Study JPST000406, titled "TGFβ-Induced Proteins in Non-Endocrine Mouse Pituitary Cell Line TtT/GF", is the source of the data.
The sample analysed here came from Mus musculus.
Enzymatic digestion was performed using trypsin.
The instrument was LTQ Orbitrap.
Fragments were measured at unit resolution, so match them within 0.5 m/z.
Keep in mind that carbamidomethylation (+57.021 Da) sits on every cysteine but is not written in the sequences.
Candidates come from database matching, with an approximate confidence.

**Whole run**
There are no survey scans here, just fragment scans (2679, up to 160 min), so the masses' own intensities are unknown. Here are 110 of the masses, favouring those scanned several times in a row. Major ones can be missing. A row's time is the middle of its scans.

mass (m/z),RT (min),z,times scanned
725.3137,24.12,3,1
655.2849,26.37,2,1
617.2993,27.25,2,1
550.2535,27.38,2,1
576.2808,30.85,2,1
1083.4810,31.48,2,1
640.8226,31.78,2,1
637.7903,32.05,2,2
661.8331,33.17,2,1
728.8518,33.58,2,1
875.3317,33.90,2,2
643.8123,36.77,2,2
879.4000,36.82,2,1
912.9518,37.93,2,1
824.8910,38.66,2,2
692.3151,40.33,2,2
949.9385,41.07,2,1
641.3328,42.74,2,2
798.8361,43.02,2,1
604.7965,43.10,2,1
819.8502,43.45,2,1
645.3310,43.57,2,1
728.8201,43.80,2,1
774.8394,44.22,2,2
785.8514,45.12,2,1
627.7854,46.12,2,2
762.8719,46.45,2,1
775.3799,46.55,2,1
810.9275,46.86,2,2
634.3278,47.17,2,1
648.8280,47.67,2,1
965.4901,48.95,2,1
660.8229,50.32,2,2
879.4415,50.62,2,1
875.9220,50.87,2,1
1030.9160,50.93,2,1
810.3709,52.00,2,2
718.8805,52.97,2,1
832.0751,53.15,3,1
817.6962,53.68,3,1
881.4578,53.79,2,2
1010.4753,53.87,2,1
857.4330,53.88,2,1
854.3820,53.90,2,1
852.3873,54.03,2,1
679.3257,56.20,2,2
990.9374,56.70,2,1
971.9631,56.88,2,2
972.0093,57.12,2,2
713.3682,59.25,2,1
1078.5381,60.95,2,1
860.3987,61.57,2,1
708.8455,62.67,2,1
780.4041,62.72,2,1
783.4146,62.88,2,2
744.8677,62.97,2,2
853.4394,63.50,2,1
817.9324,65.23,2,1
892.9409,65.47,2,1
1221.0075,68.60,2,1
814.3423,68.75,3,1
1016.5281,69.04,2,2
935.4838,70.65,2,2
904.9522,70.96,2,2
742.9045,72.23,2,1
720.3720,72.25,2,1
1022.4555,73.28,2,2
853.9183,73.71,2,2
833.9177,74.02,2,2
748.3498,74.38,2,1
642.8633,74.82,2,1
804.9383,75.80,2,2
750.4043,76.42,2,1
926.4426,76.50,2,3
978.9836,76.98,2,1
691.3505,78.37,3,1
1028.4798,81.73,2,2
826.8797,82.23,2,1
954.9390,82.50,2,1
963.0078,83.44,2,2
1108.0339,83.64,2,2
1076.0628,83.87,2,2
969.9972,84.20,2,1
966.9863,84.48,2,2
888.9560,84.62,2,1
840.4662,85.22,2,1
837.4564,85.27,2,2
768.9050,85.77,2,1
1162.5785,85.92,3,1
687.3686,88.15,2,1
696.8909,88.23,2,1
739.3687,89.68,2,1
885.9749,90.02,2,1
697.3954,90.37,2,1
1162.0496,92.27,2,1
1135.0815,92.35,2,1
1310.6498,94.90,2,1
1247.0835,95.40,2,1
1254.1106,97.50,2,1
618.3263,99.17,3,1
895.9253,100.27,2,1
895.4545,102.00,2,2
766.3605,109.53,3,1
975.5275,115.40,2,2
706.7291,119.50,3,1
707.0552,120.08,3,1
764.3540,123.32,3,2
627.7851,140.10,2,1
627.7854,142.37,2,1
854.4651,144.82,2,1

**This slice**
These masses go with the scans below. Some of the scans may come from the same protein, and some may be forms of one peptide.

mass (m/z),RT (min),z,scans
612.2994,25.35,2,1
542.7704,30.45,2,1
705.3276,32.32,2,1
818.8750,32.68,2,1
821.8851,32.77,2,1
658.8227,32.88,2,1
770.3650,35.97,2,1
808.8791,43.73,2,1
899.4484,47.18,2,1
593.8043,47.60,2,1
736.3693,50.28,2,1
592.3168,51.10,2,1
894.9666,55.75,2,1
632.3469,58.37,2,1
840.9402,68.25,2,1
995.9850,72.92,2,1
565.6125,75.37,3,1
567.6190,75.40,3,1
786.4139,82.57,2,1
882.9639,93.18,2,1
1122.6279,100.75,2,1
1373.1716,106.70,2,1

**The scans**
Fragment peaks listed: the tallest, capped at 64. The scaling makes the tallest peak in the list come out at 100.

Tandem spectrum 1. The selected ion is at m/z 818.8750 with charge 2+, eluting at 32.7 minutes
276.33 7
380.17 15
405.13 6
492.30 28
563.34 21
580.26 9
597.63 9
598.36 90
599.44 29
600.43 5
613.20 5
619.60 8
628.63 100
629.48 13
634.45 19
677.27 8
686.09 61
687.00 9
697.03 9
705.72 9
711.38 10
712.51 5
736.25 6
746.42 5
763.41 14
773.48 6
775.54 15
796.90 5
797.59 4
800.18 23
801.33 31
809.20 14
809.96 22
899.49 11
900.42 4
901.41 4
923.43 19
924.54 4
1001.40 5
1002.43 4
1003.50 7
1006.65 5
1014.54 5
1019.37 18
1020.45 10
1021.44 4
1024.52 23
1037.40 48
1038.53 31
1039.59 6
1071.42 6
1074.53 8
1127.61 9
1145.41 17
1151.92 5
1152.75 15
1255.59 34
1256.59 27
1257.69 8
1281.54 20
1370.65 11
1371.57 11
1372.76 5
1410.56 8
Fragment ions:
ion	m/z
y2	276.33
y3	405.13
y4	492.30
y5	563.34
y6	634.45
y7	763.41
y8	923.43
y9	1024.52
y11	1281.54
y12	1410.56
b8	1003.50
b9	1074.53
y7-NH3	746.42
y12-H2O++	697.03
b10-H2O	1127.61
precursor-H2O++	809.96
y8 iso1	924.54
Leading candidate: LLEEQTCEAASETR (99%)
From: A-kinase anchor protein 8 (Akap8, Q9DBR0)

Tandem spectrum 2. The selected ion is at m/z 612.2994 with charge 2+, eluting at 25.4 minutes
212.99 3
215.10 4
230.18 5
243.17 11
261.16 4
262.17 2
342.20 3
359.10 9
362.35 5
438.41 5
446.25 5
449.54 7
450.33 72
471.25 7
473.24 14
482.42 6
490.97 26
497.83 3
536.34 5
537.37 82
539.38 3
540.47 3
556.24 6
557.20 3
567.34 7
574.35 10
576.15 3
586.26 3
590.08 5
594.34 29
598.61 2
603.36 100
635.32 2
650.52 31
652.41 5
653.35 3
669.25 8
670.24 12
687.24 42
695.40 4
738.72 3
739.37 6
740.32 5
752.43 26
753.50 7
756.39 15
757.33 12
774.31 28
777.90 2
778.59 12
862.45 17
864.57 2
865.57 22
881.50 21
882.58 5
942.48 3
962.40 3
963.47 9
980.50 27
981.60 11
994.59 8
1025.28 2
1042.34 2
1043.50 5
Fragment ions:
ion	m/z
y4	450.33
y5	537.37
y6	650.52
y7	778.59
y8	865.57
y9	994.59
y9++	497.83
b2	230.18
b3	359.10
b4	446.25
b5	574.35
b6	687.24
b7	774.31
b9	942.48
b10	1043.50
b2-NH3	212.99
b3-NH3	342.20
b5-H2O	556.24
b6-H2O	669.25
b6-NH3	670.24
b7-H2O	756.39
precursor-H2O++	603.36
Leading candidate: NDESQLSPATR[+6.0201] (99%)
From: Plectin (Plec, Q9QXS1)

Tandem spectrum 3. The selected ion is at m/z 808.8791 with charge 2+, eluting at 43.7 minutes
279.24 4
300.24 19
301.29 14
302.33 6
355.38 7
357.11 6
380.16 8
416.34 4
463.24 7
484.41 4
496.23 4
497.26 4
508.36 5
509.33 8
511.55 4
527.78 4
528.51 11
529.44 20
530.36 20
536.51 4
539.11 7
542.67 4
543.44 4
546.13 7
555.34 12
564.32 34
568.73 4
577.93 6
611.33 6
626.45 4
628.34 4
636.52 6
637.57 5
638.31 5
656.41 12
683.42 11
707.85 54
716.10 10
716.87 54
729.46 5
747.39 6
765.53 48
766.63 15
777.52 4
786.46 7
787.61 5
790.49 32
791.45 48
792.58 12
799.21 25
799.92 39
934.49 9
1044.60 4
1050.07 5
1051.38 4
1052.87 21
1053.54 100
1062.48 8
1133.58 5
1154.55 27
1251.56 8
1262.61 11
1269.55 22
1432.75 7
Fragment ions:
ion	m/z
y3	355.38
y4	484.41
y5	555.34
y6	683.42
y9	1053.54
y10	1154.55
y10++	577.93
y11	1269.55
y12	1432.75
y12++	716.87
b4	463.24
b5	564.32
b8	934.49
b9	1062.48
b10	1133.58
b11	1262.61
y11-H2O	1251.56
y12-H2O++	707.85
b9-H2O	1044.60
precursor-H2O++	799.92
Leading candidate: AIYDTPCIQAESDK[+6.0201] (99%)
From: 26S proteasome non-ATPase regulatory subunit 12 (Psmd12, Q9D8W5)

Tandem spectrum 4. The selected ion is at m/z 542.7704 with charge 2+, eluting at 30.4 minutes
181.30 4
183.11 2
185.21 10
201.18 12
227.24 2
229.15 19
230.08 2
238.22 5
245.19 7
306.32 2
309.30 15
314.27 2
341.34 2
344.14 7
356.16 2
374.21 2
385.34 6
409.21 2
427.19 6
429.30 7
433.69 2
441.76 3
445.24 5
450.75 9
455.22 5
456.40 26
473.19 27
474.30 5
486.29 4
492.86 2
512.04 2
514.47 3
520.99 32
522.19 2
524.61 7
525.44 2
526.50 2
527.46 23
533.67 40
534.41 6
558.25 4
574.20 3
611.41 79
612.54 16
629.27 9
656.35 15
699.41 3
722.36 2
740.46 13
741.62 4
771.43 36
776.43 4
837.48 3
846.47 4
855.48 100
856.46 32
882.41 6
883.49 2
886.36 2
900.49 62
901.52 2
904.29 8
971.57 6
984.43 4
Fragment ions:
ion	m/z
y1	181.30
y2	309.30
y3	456.40
y4	527.46
y5	656.35
y6	771.43
y7	900.49
y7++	450.75
y8	971.57
b2	185.21
b3	314.27
b4	429.30
b5	558.25
b6	629.27
b7	776.43
b8	904.29
y7-H2O	882.41
b6-H2O	611.41
precursor-H2O++	533.67
b6-H2O iso1	612.54
y7 iso1	901.52
Leading candidate: LAEDEAFQR[+6.0201] (99%)
From: Plectin (Plec, Q9QXS1)

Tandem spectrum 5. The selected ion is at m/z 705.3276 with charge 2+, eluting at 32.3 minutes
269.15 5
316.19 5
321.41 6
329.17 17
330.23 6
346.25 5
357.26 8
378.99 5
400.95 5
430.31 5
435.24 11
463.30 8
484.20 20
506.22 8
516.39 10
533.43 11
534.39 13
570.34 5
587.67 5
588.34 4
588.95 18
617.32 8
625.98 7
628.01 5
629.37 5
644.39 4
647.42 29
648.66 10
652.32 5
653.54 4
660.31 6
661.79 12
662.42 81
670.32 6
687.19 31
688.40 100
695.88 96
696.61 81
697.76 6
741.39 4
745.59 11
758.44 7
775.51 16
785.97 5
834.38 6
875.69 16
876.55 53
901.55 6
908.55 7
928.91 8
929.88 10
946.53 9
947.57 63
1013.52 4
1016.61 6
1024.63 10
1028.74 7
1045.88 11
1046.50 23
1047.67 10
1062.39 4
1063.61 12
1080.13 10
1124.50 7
Fragment ions:
ion	m/z
y4	484.20
y5	647.42
y6	775.51
y7	876.55
y8	947.57
y9	1046.50
b4	463.30
b5	534.39
b9	1013.52
y5-H2O	629.37
y6-NH3	758.44
b3-H2O	346.25
b5-H2O	516.39
b6-H2O	617.32
b8-H2O	908.55
precursor-H2O++	695.88
y9 iso1	1047.67
Leading candidate: FSEVATQYSEDK[+6.0201] (99%)
From: Peptidyl-prolyl cis-trans isomerase NIMA-interacting 4 (Pin4, Q9CWW6)

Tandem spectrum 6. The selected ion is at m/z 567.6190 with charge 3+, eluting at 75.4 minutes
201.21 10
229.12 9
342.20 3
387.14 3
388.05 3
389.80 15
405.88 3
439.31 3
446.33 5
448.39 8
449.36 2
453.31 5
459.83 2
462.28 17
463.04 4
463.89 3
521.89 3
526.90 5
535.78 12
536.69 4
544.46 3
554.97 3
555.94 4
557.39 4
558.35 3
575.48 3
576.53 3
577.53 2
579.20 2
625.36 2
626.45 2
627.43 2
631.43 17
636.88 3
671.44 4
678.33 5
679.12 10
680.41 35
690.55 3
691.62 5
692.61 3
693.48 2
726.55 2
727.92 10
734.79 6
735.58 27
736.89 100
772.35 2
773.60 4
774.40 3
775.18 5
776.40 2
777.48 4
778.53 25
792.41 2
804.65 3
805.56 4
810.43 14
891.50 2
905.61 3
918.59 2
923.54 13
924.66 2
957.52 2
Fragment ions:
ion	m/z
y4	544.46
y5	631.43
y6	778.53
y6++	389.80
y7	891.50
y7++	446.33
y11++	680.41
y12++	736.89
b2	229.12
b3	342.20
b7	810.43
b7++	405.88
b8	923.54
b8++	462.28
b9++	535.78
y12-H2O++	727.92
b7-H2O	792.41
a2	201.21
b8 iso1	924.66
Leading candidate: DLISHDELFSDIYK[+6.0201] (99%)
From: Translationally-controlled tumor protein (Tpt1, P63028)

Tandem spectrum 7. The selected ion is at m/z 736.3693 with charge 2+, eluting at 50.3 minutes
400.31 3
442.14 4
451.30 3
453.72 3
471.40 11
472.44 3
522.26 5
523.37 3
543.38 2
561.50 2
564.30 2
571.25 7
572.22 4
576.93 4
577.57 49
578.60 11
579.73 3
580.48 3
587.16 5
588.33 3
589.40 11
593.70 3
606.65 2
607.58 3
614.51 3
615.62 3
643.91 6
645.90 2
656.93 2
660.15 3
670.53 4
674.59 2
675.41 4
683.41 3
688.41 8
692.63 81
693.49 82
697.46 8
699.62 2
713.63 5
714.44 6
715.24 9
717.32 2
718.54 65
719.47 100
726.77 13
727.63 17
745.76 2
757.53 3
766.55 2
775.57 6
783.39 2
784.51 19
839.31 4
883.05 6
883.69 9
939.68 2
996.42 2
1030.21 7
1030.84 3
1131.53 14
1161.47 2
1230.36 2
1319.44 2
Fragment ions:
ion	m/z
y6	697.46
y7	784.51
y8	883.69
y10	1131.53
b6	589.40
b7	688.41
b8	775.57
b6-H2O	571.25
b7-H2O	670.53
b8-H2O	757.53
a6	561.50
precursor-H2O++	727.63
Leading candidate: GLAVTFVSDENDAK[+6.0201] (99%)
From: ATP-dependent RNA helicase DDX39A (Ddx39a, Q8VDW0)

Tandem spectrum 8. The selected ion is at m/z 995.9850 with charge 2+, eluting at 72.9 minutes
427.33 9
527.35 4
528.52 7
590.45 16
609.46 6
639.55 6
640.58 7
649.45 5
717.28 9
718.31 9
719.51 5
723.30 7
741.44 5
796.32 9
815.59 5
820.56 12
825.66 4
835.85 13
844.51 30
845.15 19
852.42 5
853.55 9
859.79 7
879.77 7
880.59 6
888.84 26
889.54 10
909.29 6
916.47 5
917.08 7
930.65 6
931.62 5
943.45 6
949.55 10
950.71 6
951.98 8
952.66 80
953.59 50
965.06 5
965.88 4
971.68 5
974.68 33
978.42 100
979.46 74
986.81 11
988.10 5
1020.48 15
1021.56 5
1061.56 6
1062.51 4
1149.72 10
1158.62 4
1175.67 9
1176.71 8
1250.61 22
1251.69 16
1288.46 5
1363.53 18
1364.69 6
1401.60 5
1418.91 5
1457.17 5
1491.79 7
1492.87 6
Fragment ions:
ion	m/z
y3	427.33
y4	590.45
y6	820.56
y7	949.55
y8	1020.48
y9	1149.72
y10	1250.61
y11	1363.53
y12	1491.79
y13++	796.32
y14++	844.51
y16++	952.66
b7	741.44
b9	971.68
b13	1401.60
b7-H2O	723.30
precursor-H2O++	986.81
y7 iso1	950.71
y8 iso1	1021.56
y10 iso1	1251.69
y11 iso1	1364.69
y12 iso1	1492.87
Leading candidate: SSEPVQLTEAETEYFVR[+6.0201] (99%)
From: Coatomer subunit gamma-2 (Copg2, Q9QXK3)

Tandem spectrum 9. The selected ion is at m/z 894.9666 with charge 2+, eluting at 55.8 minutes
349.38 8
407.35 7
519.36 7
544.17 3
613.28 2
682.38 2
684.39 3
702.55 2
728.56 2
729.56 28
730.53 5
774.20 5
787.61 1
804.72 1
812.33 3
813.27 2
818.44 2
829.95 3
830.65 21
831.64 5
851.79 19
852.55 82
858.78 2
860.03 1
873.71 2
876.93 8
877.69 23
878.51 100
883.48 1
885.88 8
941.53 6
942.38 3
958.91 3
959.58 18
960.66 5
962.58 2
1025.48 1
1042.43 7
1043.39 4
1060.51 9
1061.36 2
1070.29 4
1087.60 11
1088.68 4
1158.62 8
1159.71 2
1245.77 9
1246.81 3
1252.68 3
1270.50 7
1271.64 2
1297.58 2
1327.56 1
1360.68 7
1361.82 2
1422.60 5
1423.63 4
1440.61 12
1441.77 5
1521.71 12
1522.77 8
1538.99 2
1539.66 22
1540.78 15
Fragment ions:
ion	m/z
y3	349.38
y5	519.36
y7	729.56
y8	830.65
y9	959.58
y10	1087.60
y11	1158.62
y12	1245.77
y13	1360.68
y15++	774.20
b5	544.17
b10	1060.51
b12	1270.50
b13	1327.56
b14	1440.61
b15	1539.66
b6-H2O	613.28
b7-H2O	684.39
b8-H2O	812.33
b10-H2O	1042.43
b12-H2O	1252.68
b14-H2O	1422.60
b15-H2O	1521.71
precursor-H2O++	885.88
y7 iso1	730.53
y8 iso1	831.64
y9 iso1	960.66
b10 iso1	1061.36
y10 iso1	1088.68
y11 iso1	1159.71
y12 iso1	1246.81
b12 iso1	1271.64
y13 iso1	1361.82
b14 iso1	1441.77
b15 iso1	1540.78
Leading candidate: LEGEDSAQETPIGLVPK[+6.0201] (99%)
From: Phosphoenolpyruvate carboxykinase [GTP], mitochondrial (Pck2, Q8BH04)

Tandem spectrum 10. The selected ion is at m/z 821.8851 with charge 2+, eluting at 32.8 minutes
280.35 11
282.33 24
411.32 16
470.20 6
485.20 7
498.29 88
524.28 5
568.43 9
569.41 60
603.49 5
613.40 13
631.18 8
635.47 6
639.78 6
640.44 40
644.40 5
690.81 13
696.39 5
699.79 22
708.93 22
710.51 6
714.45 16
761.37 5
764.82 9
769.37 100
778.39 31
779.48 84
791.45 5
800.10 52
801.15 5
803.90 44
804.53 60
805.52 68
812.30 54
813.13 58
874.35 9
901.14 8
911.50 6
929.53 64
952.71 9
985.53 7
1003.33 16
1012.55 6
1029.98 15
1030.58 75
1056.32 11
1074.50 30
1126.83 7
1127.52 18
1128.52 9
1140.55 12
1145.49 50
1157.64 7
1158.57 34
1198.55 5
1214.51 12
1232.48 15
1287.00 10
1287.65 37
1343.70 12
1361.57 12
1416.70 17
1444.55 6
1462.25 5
Relative to scan 1, the neutral mass is about 6.02 Da heavier. The peaks in common include that scan's b9. Shifted by that mass: scan 1's y2 to 282.33, y3 to 411.32, y4 to 498.29, y5 to 569.41, y6 to 640.44.
Fragment ions:
ion	m/z
y2	282.33
y3	411.32
y4	498.29
y5	569.41
y6	640.44
y7	769.37
y8	929.53
y9	1030.58
y10	1158.57
y11	1287.65
y11++	644.40
y12	1416.70
y12++	708.93
b4	485.20
b5	613.40
b6	714.45
b7	874.35
b9	1074.50
b10	1145.49
b12	1361.57
y8-H2O	911.50
y9-H2O	1012.55
y10-H2O	1140.55
y11-H2O++	635.47
b6-H2O	696.39
b8-H2O	985.53
b10-H2O	1127.52
b12-H2O	1343.70
precursor-H2O++	813.13
b10-H2O iso1	1128.52
Leading candidate: LLEEQTCEAASETR[+6.0201] (99%)
From: A-kinase anchor protein 8 (Akap8, Q9DBR0)

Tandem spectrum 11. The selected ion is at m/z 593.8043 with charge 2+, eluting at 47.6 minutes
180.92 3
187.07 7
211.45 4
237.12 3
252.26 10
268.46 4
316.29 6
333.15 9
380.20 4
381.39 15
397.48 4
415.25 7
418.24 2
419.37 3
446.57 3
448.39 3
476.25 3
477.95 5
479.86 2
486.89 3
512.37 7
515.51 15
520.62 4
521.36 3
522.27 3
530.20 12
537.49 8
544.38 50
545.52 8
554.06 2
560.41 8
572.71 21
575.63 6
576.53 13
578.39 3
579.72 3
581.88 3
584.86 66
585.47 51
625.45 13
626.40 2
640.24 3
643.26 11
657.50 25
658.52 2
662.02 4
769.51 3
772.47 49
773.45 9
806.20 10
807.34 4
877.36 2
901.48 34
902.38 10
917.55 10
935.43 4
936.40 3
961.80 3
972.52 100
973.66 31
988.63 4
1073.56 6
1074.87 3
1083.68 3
Fragment ions:
ion	m/z
y2	252.26
y3	381.39
y4	544.38
y5	657.50
y6	772.47
y7	901.48
y8	972.52
y8++	486.89
y9	1073.56
y9++	537.49
b4	415.25
b5	530.20
b6	643.26
b7	806.20
b8	935.43
b5-H2O	512.37
b6-H2O	625.45
b8-H2O	917.55
b9-H2O	988.63
a2	187.07
precursor-H2O++	584.86
y4 iso1	545.52
b6-H2O iso1	626.40
y5 iso1	658.52
y6 iso1	773.45
b7 iso1	807.34
y7 iso1	902.38
y8 iso1	973.66
Leading candidate: LTAEDLYEAR[+6.0201] (99%)
From: Plectin (Plec, Q9QXS1)

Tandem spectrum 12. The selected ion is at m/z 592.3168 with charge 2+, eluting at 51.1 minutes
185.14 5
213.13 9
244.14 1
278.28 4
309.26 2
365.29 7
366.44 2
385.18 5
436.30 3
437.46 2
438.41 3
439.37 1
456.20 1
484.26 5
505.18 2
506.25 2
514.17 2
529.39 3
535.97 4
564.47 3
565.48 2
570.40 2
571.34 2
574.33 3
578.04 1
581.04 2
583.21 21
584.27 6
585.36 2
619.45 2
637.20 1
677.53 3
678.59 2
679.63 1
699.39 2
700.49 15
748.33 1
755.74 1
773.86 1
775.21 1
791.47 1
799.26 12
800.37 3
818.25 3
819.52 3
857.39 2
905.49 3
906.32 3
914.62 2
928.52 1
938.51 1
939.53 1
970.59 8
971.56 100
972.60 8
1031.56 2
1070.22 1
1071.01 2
Fragment ions:
ion	m/z
y4	438.41
y6	700.49
y7	799.26
y9	971.56
y10++	535.97
b2	213.13
b4	385.18
b5	484.26
b8-H2O	857.39
a2	185.14
precursor-H2O++	583.21
y4 iso1	439.37
y7 iso1	800.37
y9 iso1	972.60
Leading candidate: LVGDVDFEGVK[+6.0201] (99%)
From: Bifunctional methylenetetrahydrofolate dehydrogenase/cyclohydrolase, mitochondrial (Mthfd2, P18155)

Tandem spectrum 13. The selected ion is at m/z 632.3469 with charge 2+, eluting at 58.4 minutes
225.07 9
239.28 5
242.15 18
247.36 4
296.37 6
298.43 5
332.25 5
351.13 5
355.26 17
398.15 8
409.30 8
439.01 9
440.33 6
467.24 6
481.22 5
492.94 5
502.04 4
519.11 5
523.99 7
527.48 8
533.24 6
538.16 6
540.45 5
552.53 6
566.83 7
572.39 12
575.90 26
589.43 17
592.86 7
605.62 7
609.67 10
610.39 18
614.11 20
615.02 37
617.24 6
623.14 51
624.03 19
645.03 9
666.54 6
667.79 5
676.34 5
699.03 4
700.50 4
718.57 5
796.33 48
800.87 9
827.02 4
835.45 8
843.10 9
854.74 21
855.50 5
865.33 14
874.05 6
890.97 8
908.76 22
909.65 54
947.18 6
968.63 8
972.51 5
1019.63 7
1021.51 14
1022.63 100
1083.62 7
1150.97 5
Fragment ions:
ion	m/z
y3	409.30
y6	796.33
y7	909.65
y8	1022.63
y9++	575.90
b2	242.15
b3	355.26
b7	855.50
b8	968.63
b9	1083.62
b2-NH3	225.07
a4	440.33
precursor-H2O++	623.14
Leading candidate: IQLLEEELDR[+6.0201] (99%)
From: Tropomyosin alpha-4 chain (Tpm4, Q6IRU2)

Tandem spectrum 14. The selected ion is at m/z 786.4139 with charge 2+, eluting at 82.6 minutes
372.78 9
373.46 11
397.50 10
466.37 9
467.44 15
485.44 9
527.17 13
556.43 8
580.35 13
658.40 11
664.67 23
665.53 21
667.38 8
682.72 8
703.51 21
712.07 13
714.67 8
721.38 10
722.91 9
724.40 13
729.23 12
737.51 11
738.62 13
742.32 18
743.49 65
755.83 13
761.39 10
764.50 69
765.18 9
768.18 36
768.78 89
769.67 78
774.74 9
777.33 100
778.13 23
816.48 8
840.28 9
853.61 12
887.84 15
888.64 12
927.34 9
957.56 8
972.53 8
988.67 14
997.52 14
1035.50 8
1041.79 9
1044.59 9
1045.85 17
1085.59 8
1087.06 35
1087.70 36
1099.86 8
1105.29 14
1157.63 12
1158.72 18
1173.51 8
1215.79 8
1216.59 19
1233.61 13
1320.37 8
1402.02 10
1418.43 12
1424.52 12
Fragment ions:
ion	m/z
y4	467.44
y5	580.35
y7	738.62
y8	853.61
y10	1087.70
y11	1216.59
b4	485.44
b11	1233.61
y7-NH3	721.38
b7-H2O	816.48
precursor-H2O++	777.33
Leading candidate: ELLESFDSALQSVK[+6.0201] (98%)
From: E3 SUMO-protein ligase RanBP2 (Ranbp2, Q9ERU9)

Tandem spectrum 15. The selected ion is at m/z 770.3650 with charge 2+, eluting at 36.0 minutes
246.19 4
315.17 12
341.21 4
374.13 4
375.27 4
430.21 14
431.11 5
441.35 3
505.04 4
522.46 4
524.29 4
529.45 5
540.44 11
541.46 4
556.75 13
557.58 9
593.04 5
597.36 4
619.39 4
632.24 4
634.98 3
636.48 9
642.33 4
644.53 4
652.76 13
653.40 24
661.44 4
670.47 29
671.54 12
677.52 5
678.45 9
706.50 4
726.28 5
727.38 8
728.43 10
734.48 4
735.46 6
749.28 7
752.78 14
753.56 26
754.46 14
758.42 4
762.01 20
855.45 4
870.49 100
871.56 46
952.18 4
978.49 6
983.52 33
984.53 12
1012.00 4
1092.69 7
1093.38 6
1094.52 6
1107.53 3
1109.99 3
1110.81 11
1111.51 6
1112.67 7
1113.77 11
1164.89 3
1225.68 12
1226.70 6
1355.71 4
Fragment ions:
ion	m/z
y3	315.17
y4	430.21
y6	644.53
y8	870.49
y9	983.52
y10	1112.67
y10++	556.75
b6	670.47
b10	1110.81
b11	1225.68
y10-H2O	1094.52
b5-NH3	540.44
b6-NH3	653.40
b10-H2O	1092.69
a6	642.33
y4 iso1	431.11
b5-NH3 iso1	541.46
b6 iso1	671.54
y8 iso1	871.56
y9 iso1	984.53
b11 iso1	1226.70
Leading candidate: GQNQELPEDVDPAK (99%)
From: Advillin (Avil, O88398)

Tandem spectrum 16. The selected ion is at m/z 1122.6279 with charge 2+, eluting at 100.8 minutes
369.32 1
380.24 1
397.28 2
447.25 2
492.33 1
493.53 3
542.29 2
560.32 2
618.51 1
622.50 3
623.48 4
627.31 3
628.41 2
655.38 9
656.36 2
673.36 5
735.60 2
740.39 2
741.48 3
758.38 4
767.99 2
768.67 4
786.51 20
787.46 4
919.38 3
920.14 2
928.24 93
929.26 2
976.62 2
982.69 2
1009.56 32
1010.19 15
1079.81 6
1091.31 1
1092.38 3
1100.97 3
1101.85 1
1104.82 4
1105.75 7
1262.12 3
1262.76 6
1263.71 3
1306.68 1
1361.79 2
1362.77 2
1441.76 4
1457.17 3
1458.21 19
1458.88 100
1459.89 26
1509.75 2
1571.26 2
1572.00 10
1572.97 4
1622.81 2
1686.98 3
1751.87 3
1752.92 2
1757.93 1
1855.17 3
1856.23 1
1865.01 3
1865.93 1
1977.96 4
Fragment ions:
ion	m/z
y3	380.24
y4	493.53
y5	622.50
y6	735.60
y8	976.62
y11	1262.76
y12	1361.79
y13	1458.88
y14	1572.00
y15	1686.98
y17	1855.17
y17++	928.24
y18++	1009.56
b6	673.36
b7	786.51
b9	982.69
b14	1509.75
b15	1622.81
b16	1751.87
b17	1865.01
y13-NH3	1441.76
b6-H2O	655.38
a7	758.38
b6-H2O iso1	656.36
b7 iso1	787.46
y11 iso1	1263.71
y12 iso1	1362.77
y13 iso1	1459.89
y14 iso1	1572.97
b16 iso1	1752.92
y17 iso1	1856.23
b17 iso1	1865.93
Leading candidate: LLYPADIPVGNDQLLELLNK[+6.0201] (99%)
From: Periostin (Postn, Q62009)

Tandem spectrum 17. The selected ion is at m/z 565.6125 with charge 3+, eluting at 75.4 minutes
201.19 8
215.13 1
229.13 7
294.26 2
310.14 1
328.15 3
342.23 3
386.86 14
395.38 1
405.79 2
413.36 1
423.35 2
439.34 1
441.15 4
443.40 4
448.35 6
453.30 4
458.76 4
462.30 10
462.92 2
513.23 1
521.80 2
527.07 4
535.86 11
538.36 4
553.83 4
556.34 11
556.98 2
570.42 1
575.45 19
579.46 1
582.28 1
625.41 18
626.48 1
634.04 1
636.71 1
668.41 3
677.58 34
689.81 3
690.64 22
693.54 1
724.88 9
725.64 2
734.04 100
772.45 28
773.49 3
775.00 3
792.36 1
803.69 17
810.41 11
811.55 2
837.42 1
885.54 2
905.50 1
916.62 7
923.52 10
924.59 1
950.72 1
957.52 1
Against scan 6, this peptide measures about 6.02 Da lighter. Recurring here: scan 6's b2, b3, b7, b8, b8++ and b9++. Shifted by that mass, divided by the ion's charge: that scan's y4 to 538.36, y5 to 625.41, y6 to 772.45, y6++ to 386.86, y7 to 885.54.
Fragment ions:
ion	m/z
y4	538.36
y5	625.41
y6	772.45
y6++	386.86
y7	885.54
y7++	443.40
y11++	677.58
y12++	734.04
b2	229.13
b3	342.23
b7	810.41
b8	923.52
b8++	462.30
b9++	535.86
b13++	775.00
y9-H2O++	556.34
y11-H2O++	668.41
y12-H2O++	724.88
b8-H2O++	453.30
a2	201.19
y5 iso1	626.48
y6 iso1	773.49
b7 iso1	811.55
b8 iso1	924.59
Leading candidate: DLISHDELFSDIYK (99%)
From: Translationally-controlled tumor protein (Tpt1, P63028)

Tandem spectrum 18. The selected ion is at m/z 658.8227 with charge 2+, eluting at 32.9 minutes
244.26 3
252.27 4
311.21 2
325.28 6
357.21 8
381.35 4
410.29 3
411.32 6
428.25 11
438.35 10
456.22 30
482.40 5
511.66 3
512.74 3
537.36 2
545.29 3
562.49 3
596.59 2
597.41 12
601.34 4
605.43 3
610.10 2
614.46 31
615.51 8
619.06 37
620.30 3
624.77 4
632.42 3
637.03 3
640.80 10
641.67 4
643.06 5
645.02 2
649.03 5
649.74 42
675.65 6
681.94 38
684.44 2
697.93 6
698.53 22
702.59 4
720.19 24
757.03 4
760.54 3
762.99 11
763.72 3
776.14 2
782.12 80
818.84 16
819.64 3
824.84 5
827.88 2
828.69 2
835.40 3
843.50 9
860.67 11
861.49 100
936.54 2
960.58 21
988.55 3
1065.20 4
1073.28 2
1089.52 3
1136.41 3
Fragment ions:
ion	m/z
y2	252.27
y3	381.35
y4	482.40
y5	597.41
y6	698.53
y7	861.49
y8	960.58
y9++	537.36
b3	244.26
b4	357.21
b5	456.22
b6	619.06
b7	720.19
b8	835.40
b9	936.54
b11	1136.41
y7-H2O	843.50
b5-H2O	438.35
b6-H2O	601.34
a5	428.25
precursor-H2O++	649.74
Leading candidate: GGELVYTDTEAR[+6.0201] (99%)
From: Plectin (Plec, Q9QXS1)

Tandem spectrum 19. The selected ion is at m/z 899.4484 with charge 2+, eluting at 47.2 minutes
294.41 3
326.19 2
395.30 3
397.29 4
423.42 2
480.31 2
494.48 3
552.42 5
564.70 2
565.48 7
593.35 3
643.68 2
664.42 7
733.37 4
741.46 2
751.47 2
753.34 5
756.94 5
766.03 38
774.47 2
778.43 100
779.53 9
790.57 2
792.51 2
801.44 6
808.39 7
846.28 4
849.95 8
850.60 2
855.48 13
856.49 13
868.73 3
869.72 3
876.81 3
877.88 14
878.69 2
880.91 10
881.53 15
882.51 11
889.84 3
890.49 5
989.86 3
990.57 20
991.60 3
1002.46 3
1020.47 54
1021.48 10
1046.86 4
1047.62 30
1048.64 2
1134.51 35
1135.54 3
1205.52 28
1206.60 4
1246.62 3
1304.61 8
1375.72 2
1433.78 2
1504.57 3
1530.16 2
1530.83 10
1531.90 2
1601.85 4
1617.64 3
Fragment ions:
ion	m/z
y2	294.41
y4	552.42
y6	778.43
y8	990.57
y9	1047.62
y10	1134.51
y11	1205.52
y12	1304.61
y14	1530.83
y14++	766.03
y15	1601.85
y15++	801.44
y16++	849.95
b6	593.35
b8	751.47
b9	808.39
b11	1020.47
b13	1246.62
b14	1375.72
b15	1504.57
b16	1617.64
y14-H2O++	756.94
b8-H2O	733.37
b11-H2O	1002.46
a6	565.48
precursor-H2O++	890.49
y6 iso1	779.53
y8 iso1	991.60
b11 iso1	1021.48
y9 iso1	1048.64
y10 iso1	1135.54
y11 iso1	1206.60
y14 iso1	1531.90
Leading candidate: VPAPEVASGPDPEEEIR[+6.0201] (99%)
From: KN motif and ankyrin repeat domain-containing protein 2 (Kank2, Q8BX02)

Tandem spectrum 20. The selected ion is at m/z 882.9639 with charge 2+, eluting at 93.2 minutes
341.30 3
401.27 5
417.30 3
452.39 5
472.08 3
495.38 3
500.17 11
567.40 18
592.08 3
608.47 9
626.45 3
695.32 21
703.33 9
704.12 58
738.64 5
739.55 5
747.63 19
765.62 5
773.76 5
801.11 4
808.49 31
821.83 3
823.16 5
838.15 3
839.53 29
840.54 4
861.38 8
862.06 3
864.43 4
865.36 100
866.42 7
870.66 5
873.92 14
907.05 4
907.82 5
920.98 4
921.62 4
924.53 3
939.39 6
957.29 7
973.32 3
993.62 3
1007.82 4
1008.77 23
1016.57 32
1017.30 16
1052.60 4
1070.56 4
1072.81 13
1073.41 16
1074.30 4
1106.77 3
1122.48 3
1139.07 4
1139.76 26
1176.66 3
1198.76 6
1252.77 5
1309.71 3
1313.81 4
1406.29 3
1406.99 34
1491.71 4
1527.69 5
Fragment ions:
ion	m/z
y4	452.39
y5	567.40
y6	695.32
y7	808.49
y9	1008.77
y10	1139.76
y11	1252.77
y12	1309.71
y13	1406.99
y13++	704.12
y14++	747.63
b7	626.45
b11	1070.56
b12	1198.76
b13	1313.81
b15	1527.69
b4-H2O	341.30
b6-H2O	495.38
b7-H2O	608.47
b10-H2O	939.39
b11-H2O	1052.60
precursor-H2O++	873.92
Leading candidate: EAASPGLMTVLQDTLGR[+6.0201] (99%)
From: Advillin (Avil, O88398)

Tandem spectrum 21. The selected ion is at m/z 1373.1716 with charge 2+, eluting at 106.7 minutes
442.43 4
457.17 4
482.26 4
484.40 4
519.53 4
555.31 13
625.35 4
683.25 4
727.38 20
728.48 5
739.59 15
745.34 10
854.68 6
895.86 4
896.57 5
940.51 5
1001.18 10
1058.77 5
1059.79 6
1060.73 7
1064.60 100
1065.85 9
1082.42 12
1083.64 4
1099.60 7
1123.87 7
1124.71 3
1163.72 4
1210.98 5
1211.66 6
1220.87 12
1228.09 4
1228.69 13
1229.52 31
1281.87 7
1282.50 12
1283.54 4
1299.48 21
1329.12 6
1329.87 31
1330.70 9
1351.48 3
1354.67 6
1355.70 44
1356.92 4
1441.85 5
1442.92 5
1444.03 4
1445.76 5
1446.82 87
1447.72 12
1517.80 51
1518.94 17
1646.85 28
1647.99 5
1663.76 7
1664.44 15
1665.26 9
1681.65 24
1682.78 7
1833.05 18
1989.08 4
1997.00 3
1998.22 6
Fragment ions:
ion	m/z
y4	442.43
y5	555.31
y7	739.59
y8	854.68
y10	1064.60
y11	1163.72
y12	1220.87
y14	1446.82
y15	1517.80
y16	1646.85
y17	1833.05
y19++	1001.18
y20++	1058.77
y23++	1229.52
b6	745.34
b9	1099.60
b10	1228.69
b11	1299.48
b15	1681.65
b4-NH3	482.26
b6-H2O	727.38
b9-NH3	1082.42
b10-NH3	1211.66
b11-NH3	1282.50
b15-H2O	1663.76
b18-H2O	1989.08
b6-H2O iso1	728.48
b11-NH3 iso1	1283.54
y14 iso1	1447.72
y15 iso1	1518.94
y16 iso1	1647.99
b15 iso1	1682.78
Leading candidate: QCPIMDPAWEAPEGVPIDAIIFGGR[+6.0201] (99%)
From: Phosphoenolpyruvate carboxykinase [GTP], mitochondrial (Pck2, Q8BH04)

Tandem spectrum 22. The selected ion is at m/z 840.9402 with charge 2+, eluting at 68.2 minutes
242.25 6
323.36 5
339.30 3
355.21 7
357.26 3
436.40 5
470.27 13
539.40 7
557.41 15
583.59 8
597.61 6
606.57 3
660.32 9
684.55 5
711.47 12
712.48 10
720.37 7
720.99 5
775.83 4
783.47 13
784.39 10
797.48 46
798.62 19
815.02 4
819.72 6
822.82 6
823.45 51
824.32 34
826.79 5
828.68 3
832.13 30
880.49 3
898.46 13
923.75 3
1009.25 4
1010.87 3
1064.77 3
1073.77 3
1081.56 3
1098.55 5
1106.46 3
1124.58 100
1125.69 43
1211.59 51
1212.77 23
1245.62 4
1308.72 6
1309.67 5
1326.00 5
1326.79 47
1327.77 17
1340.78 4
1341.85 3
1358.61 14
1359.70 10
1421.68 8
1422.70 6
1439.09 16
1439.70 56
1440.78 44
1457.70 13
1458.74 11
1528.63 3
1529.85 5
Fragment ions:
ion	m/z
y3	323.36
y4	436.40
y5	583.59
y6	712.48
y7	783.47
y10	1124.58
y11	1211.59
y12	1326.79
y13	1439.70
y13++	720.37
b2	242.25
b3	355.21
b4	470.27
b5	557.41
b10	1098.55
b11	1245.62
b12	1358.61
b13	1457.70
b14	1528.63
y12-H2O	1308.72
y13-H2O	1421.68
y13-H2O++	711.47
b5-H2O	539.40
b10-NH3	1081.56
b12-H2O	1340.78
y8 or b8	898.46
precursor-H2O++	832.13
y10 iso1	1125.69
y11 iso1	1212.77
y12 iso1	1327.77
b12-H2O iso1	1341.85
b12 iso1	1359.70
y13 iso1	1440.78
b13 iso1	1458.74
Leading candidate: LQLDSPEDAEFIVAK[+6.0201] (99%)
From: 26S proteasome non-ATPase regulatory subunit 3 (Psmd3, P14685)

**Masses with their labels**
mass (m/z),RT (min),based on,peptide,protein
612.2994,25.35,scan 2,NDESQLSPATR[+6.0201],Plec
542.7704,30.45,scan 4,LAEDEAFQR[+6.0201],Plec
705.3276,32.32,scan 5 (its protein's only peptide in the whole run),FSEVATQYSEDK[+6.0201],Pin4 (rests on one peptide)
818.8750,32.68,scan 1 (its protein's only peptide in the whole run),LLEEQTCEAASETR,Akap8 (rests on one peptide)
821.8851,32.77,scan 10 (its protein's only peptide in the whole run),LLEEQTCEAASETR[+6.0201],Akap8 (rests on one peptide)
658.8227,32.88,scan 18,GGELVYTDTEAR[+6.0201],Plec
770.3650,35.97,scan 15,GQNQELPEDVDPAK,Avil
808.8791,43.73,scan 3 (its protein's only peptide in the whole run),AIYDTPCIQAESDK[+6.0201],Psmd12 (rests on one peptide)
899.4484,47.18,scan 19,VPAPEVASGPDPEEEIR[+6.0201],Kank2
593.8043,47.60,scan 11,LTAEDLYEAR[+6.0201],Plec
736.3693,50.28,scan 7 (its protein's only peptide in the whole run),GLAVTFVSDENDAK[+6.0201],Ddx39a (rests on one peptide)
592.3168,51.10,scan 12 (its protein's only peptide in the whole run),LVGDVDFEGVK[+6.0201],Mthfd2 (rests on one peptide)
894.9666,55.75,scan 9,LEGEDSAQETPIGLVPK[+6.0201],Pck2
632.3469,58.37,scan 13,IQLLEEELDR[+6.0201],Tpm4
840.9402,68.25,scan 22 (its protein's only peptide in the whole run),LQLDSPEDAEFIVAK[+6.0201],Psmd3 (rests on one peptide)
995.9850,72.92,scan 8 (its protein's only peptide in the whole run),SSEPVQLTEAETEYFVR[+6.0201],Copg2 (rests on one peptide)
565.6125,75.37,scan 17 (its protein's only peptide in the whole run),DLISHDELFSDIYK,Tpt1 (rests on one peptide)
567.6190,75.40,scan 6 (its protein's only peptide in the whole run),DLISHDELFSDIYK[+6.0201],Tpt1 (rests on one peptide)
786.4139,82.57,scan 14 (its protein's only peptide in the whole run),ELLESFDSALQSVK[+6.0201],Ranbp2 (rests on one peptide)
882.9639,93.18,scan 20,EAASPGLMTVLQDTLGR[+6.0201],Avil
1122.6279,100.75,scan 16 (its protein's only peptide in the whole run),LLYPADIPVGNDQLLELLNK[+6.0201],Postn (rests on one peptide)
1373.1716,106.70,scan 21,QCPIMDPAWEAPEGVPIDAIIFGGR[+6.0201],Pck2

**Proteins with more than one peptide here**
- Scans 2, 4, 11 and 18: 4 peptides of Plectin (Plec, Q9QXS1). These scans cover residues 722-732, 2014-2022, 3035-3046 and 3791-3800 of its 4691 residues.
- Scans 9 and 21: 2 peptides of Phosphoenolpyruvate carboxykinase [GTP], mitochondrial (Pck2, Q8BH04). These scans cover residues 430-454 and 562-578 of its 640 residues.
- Scans 15 and 20: 2 peptides of Advillin (Avil, O88398). These scans cover residues 213-229 and 767-780 of its 819 residues.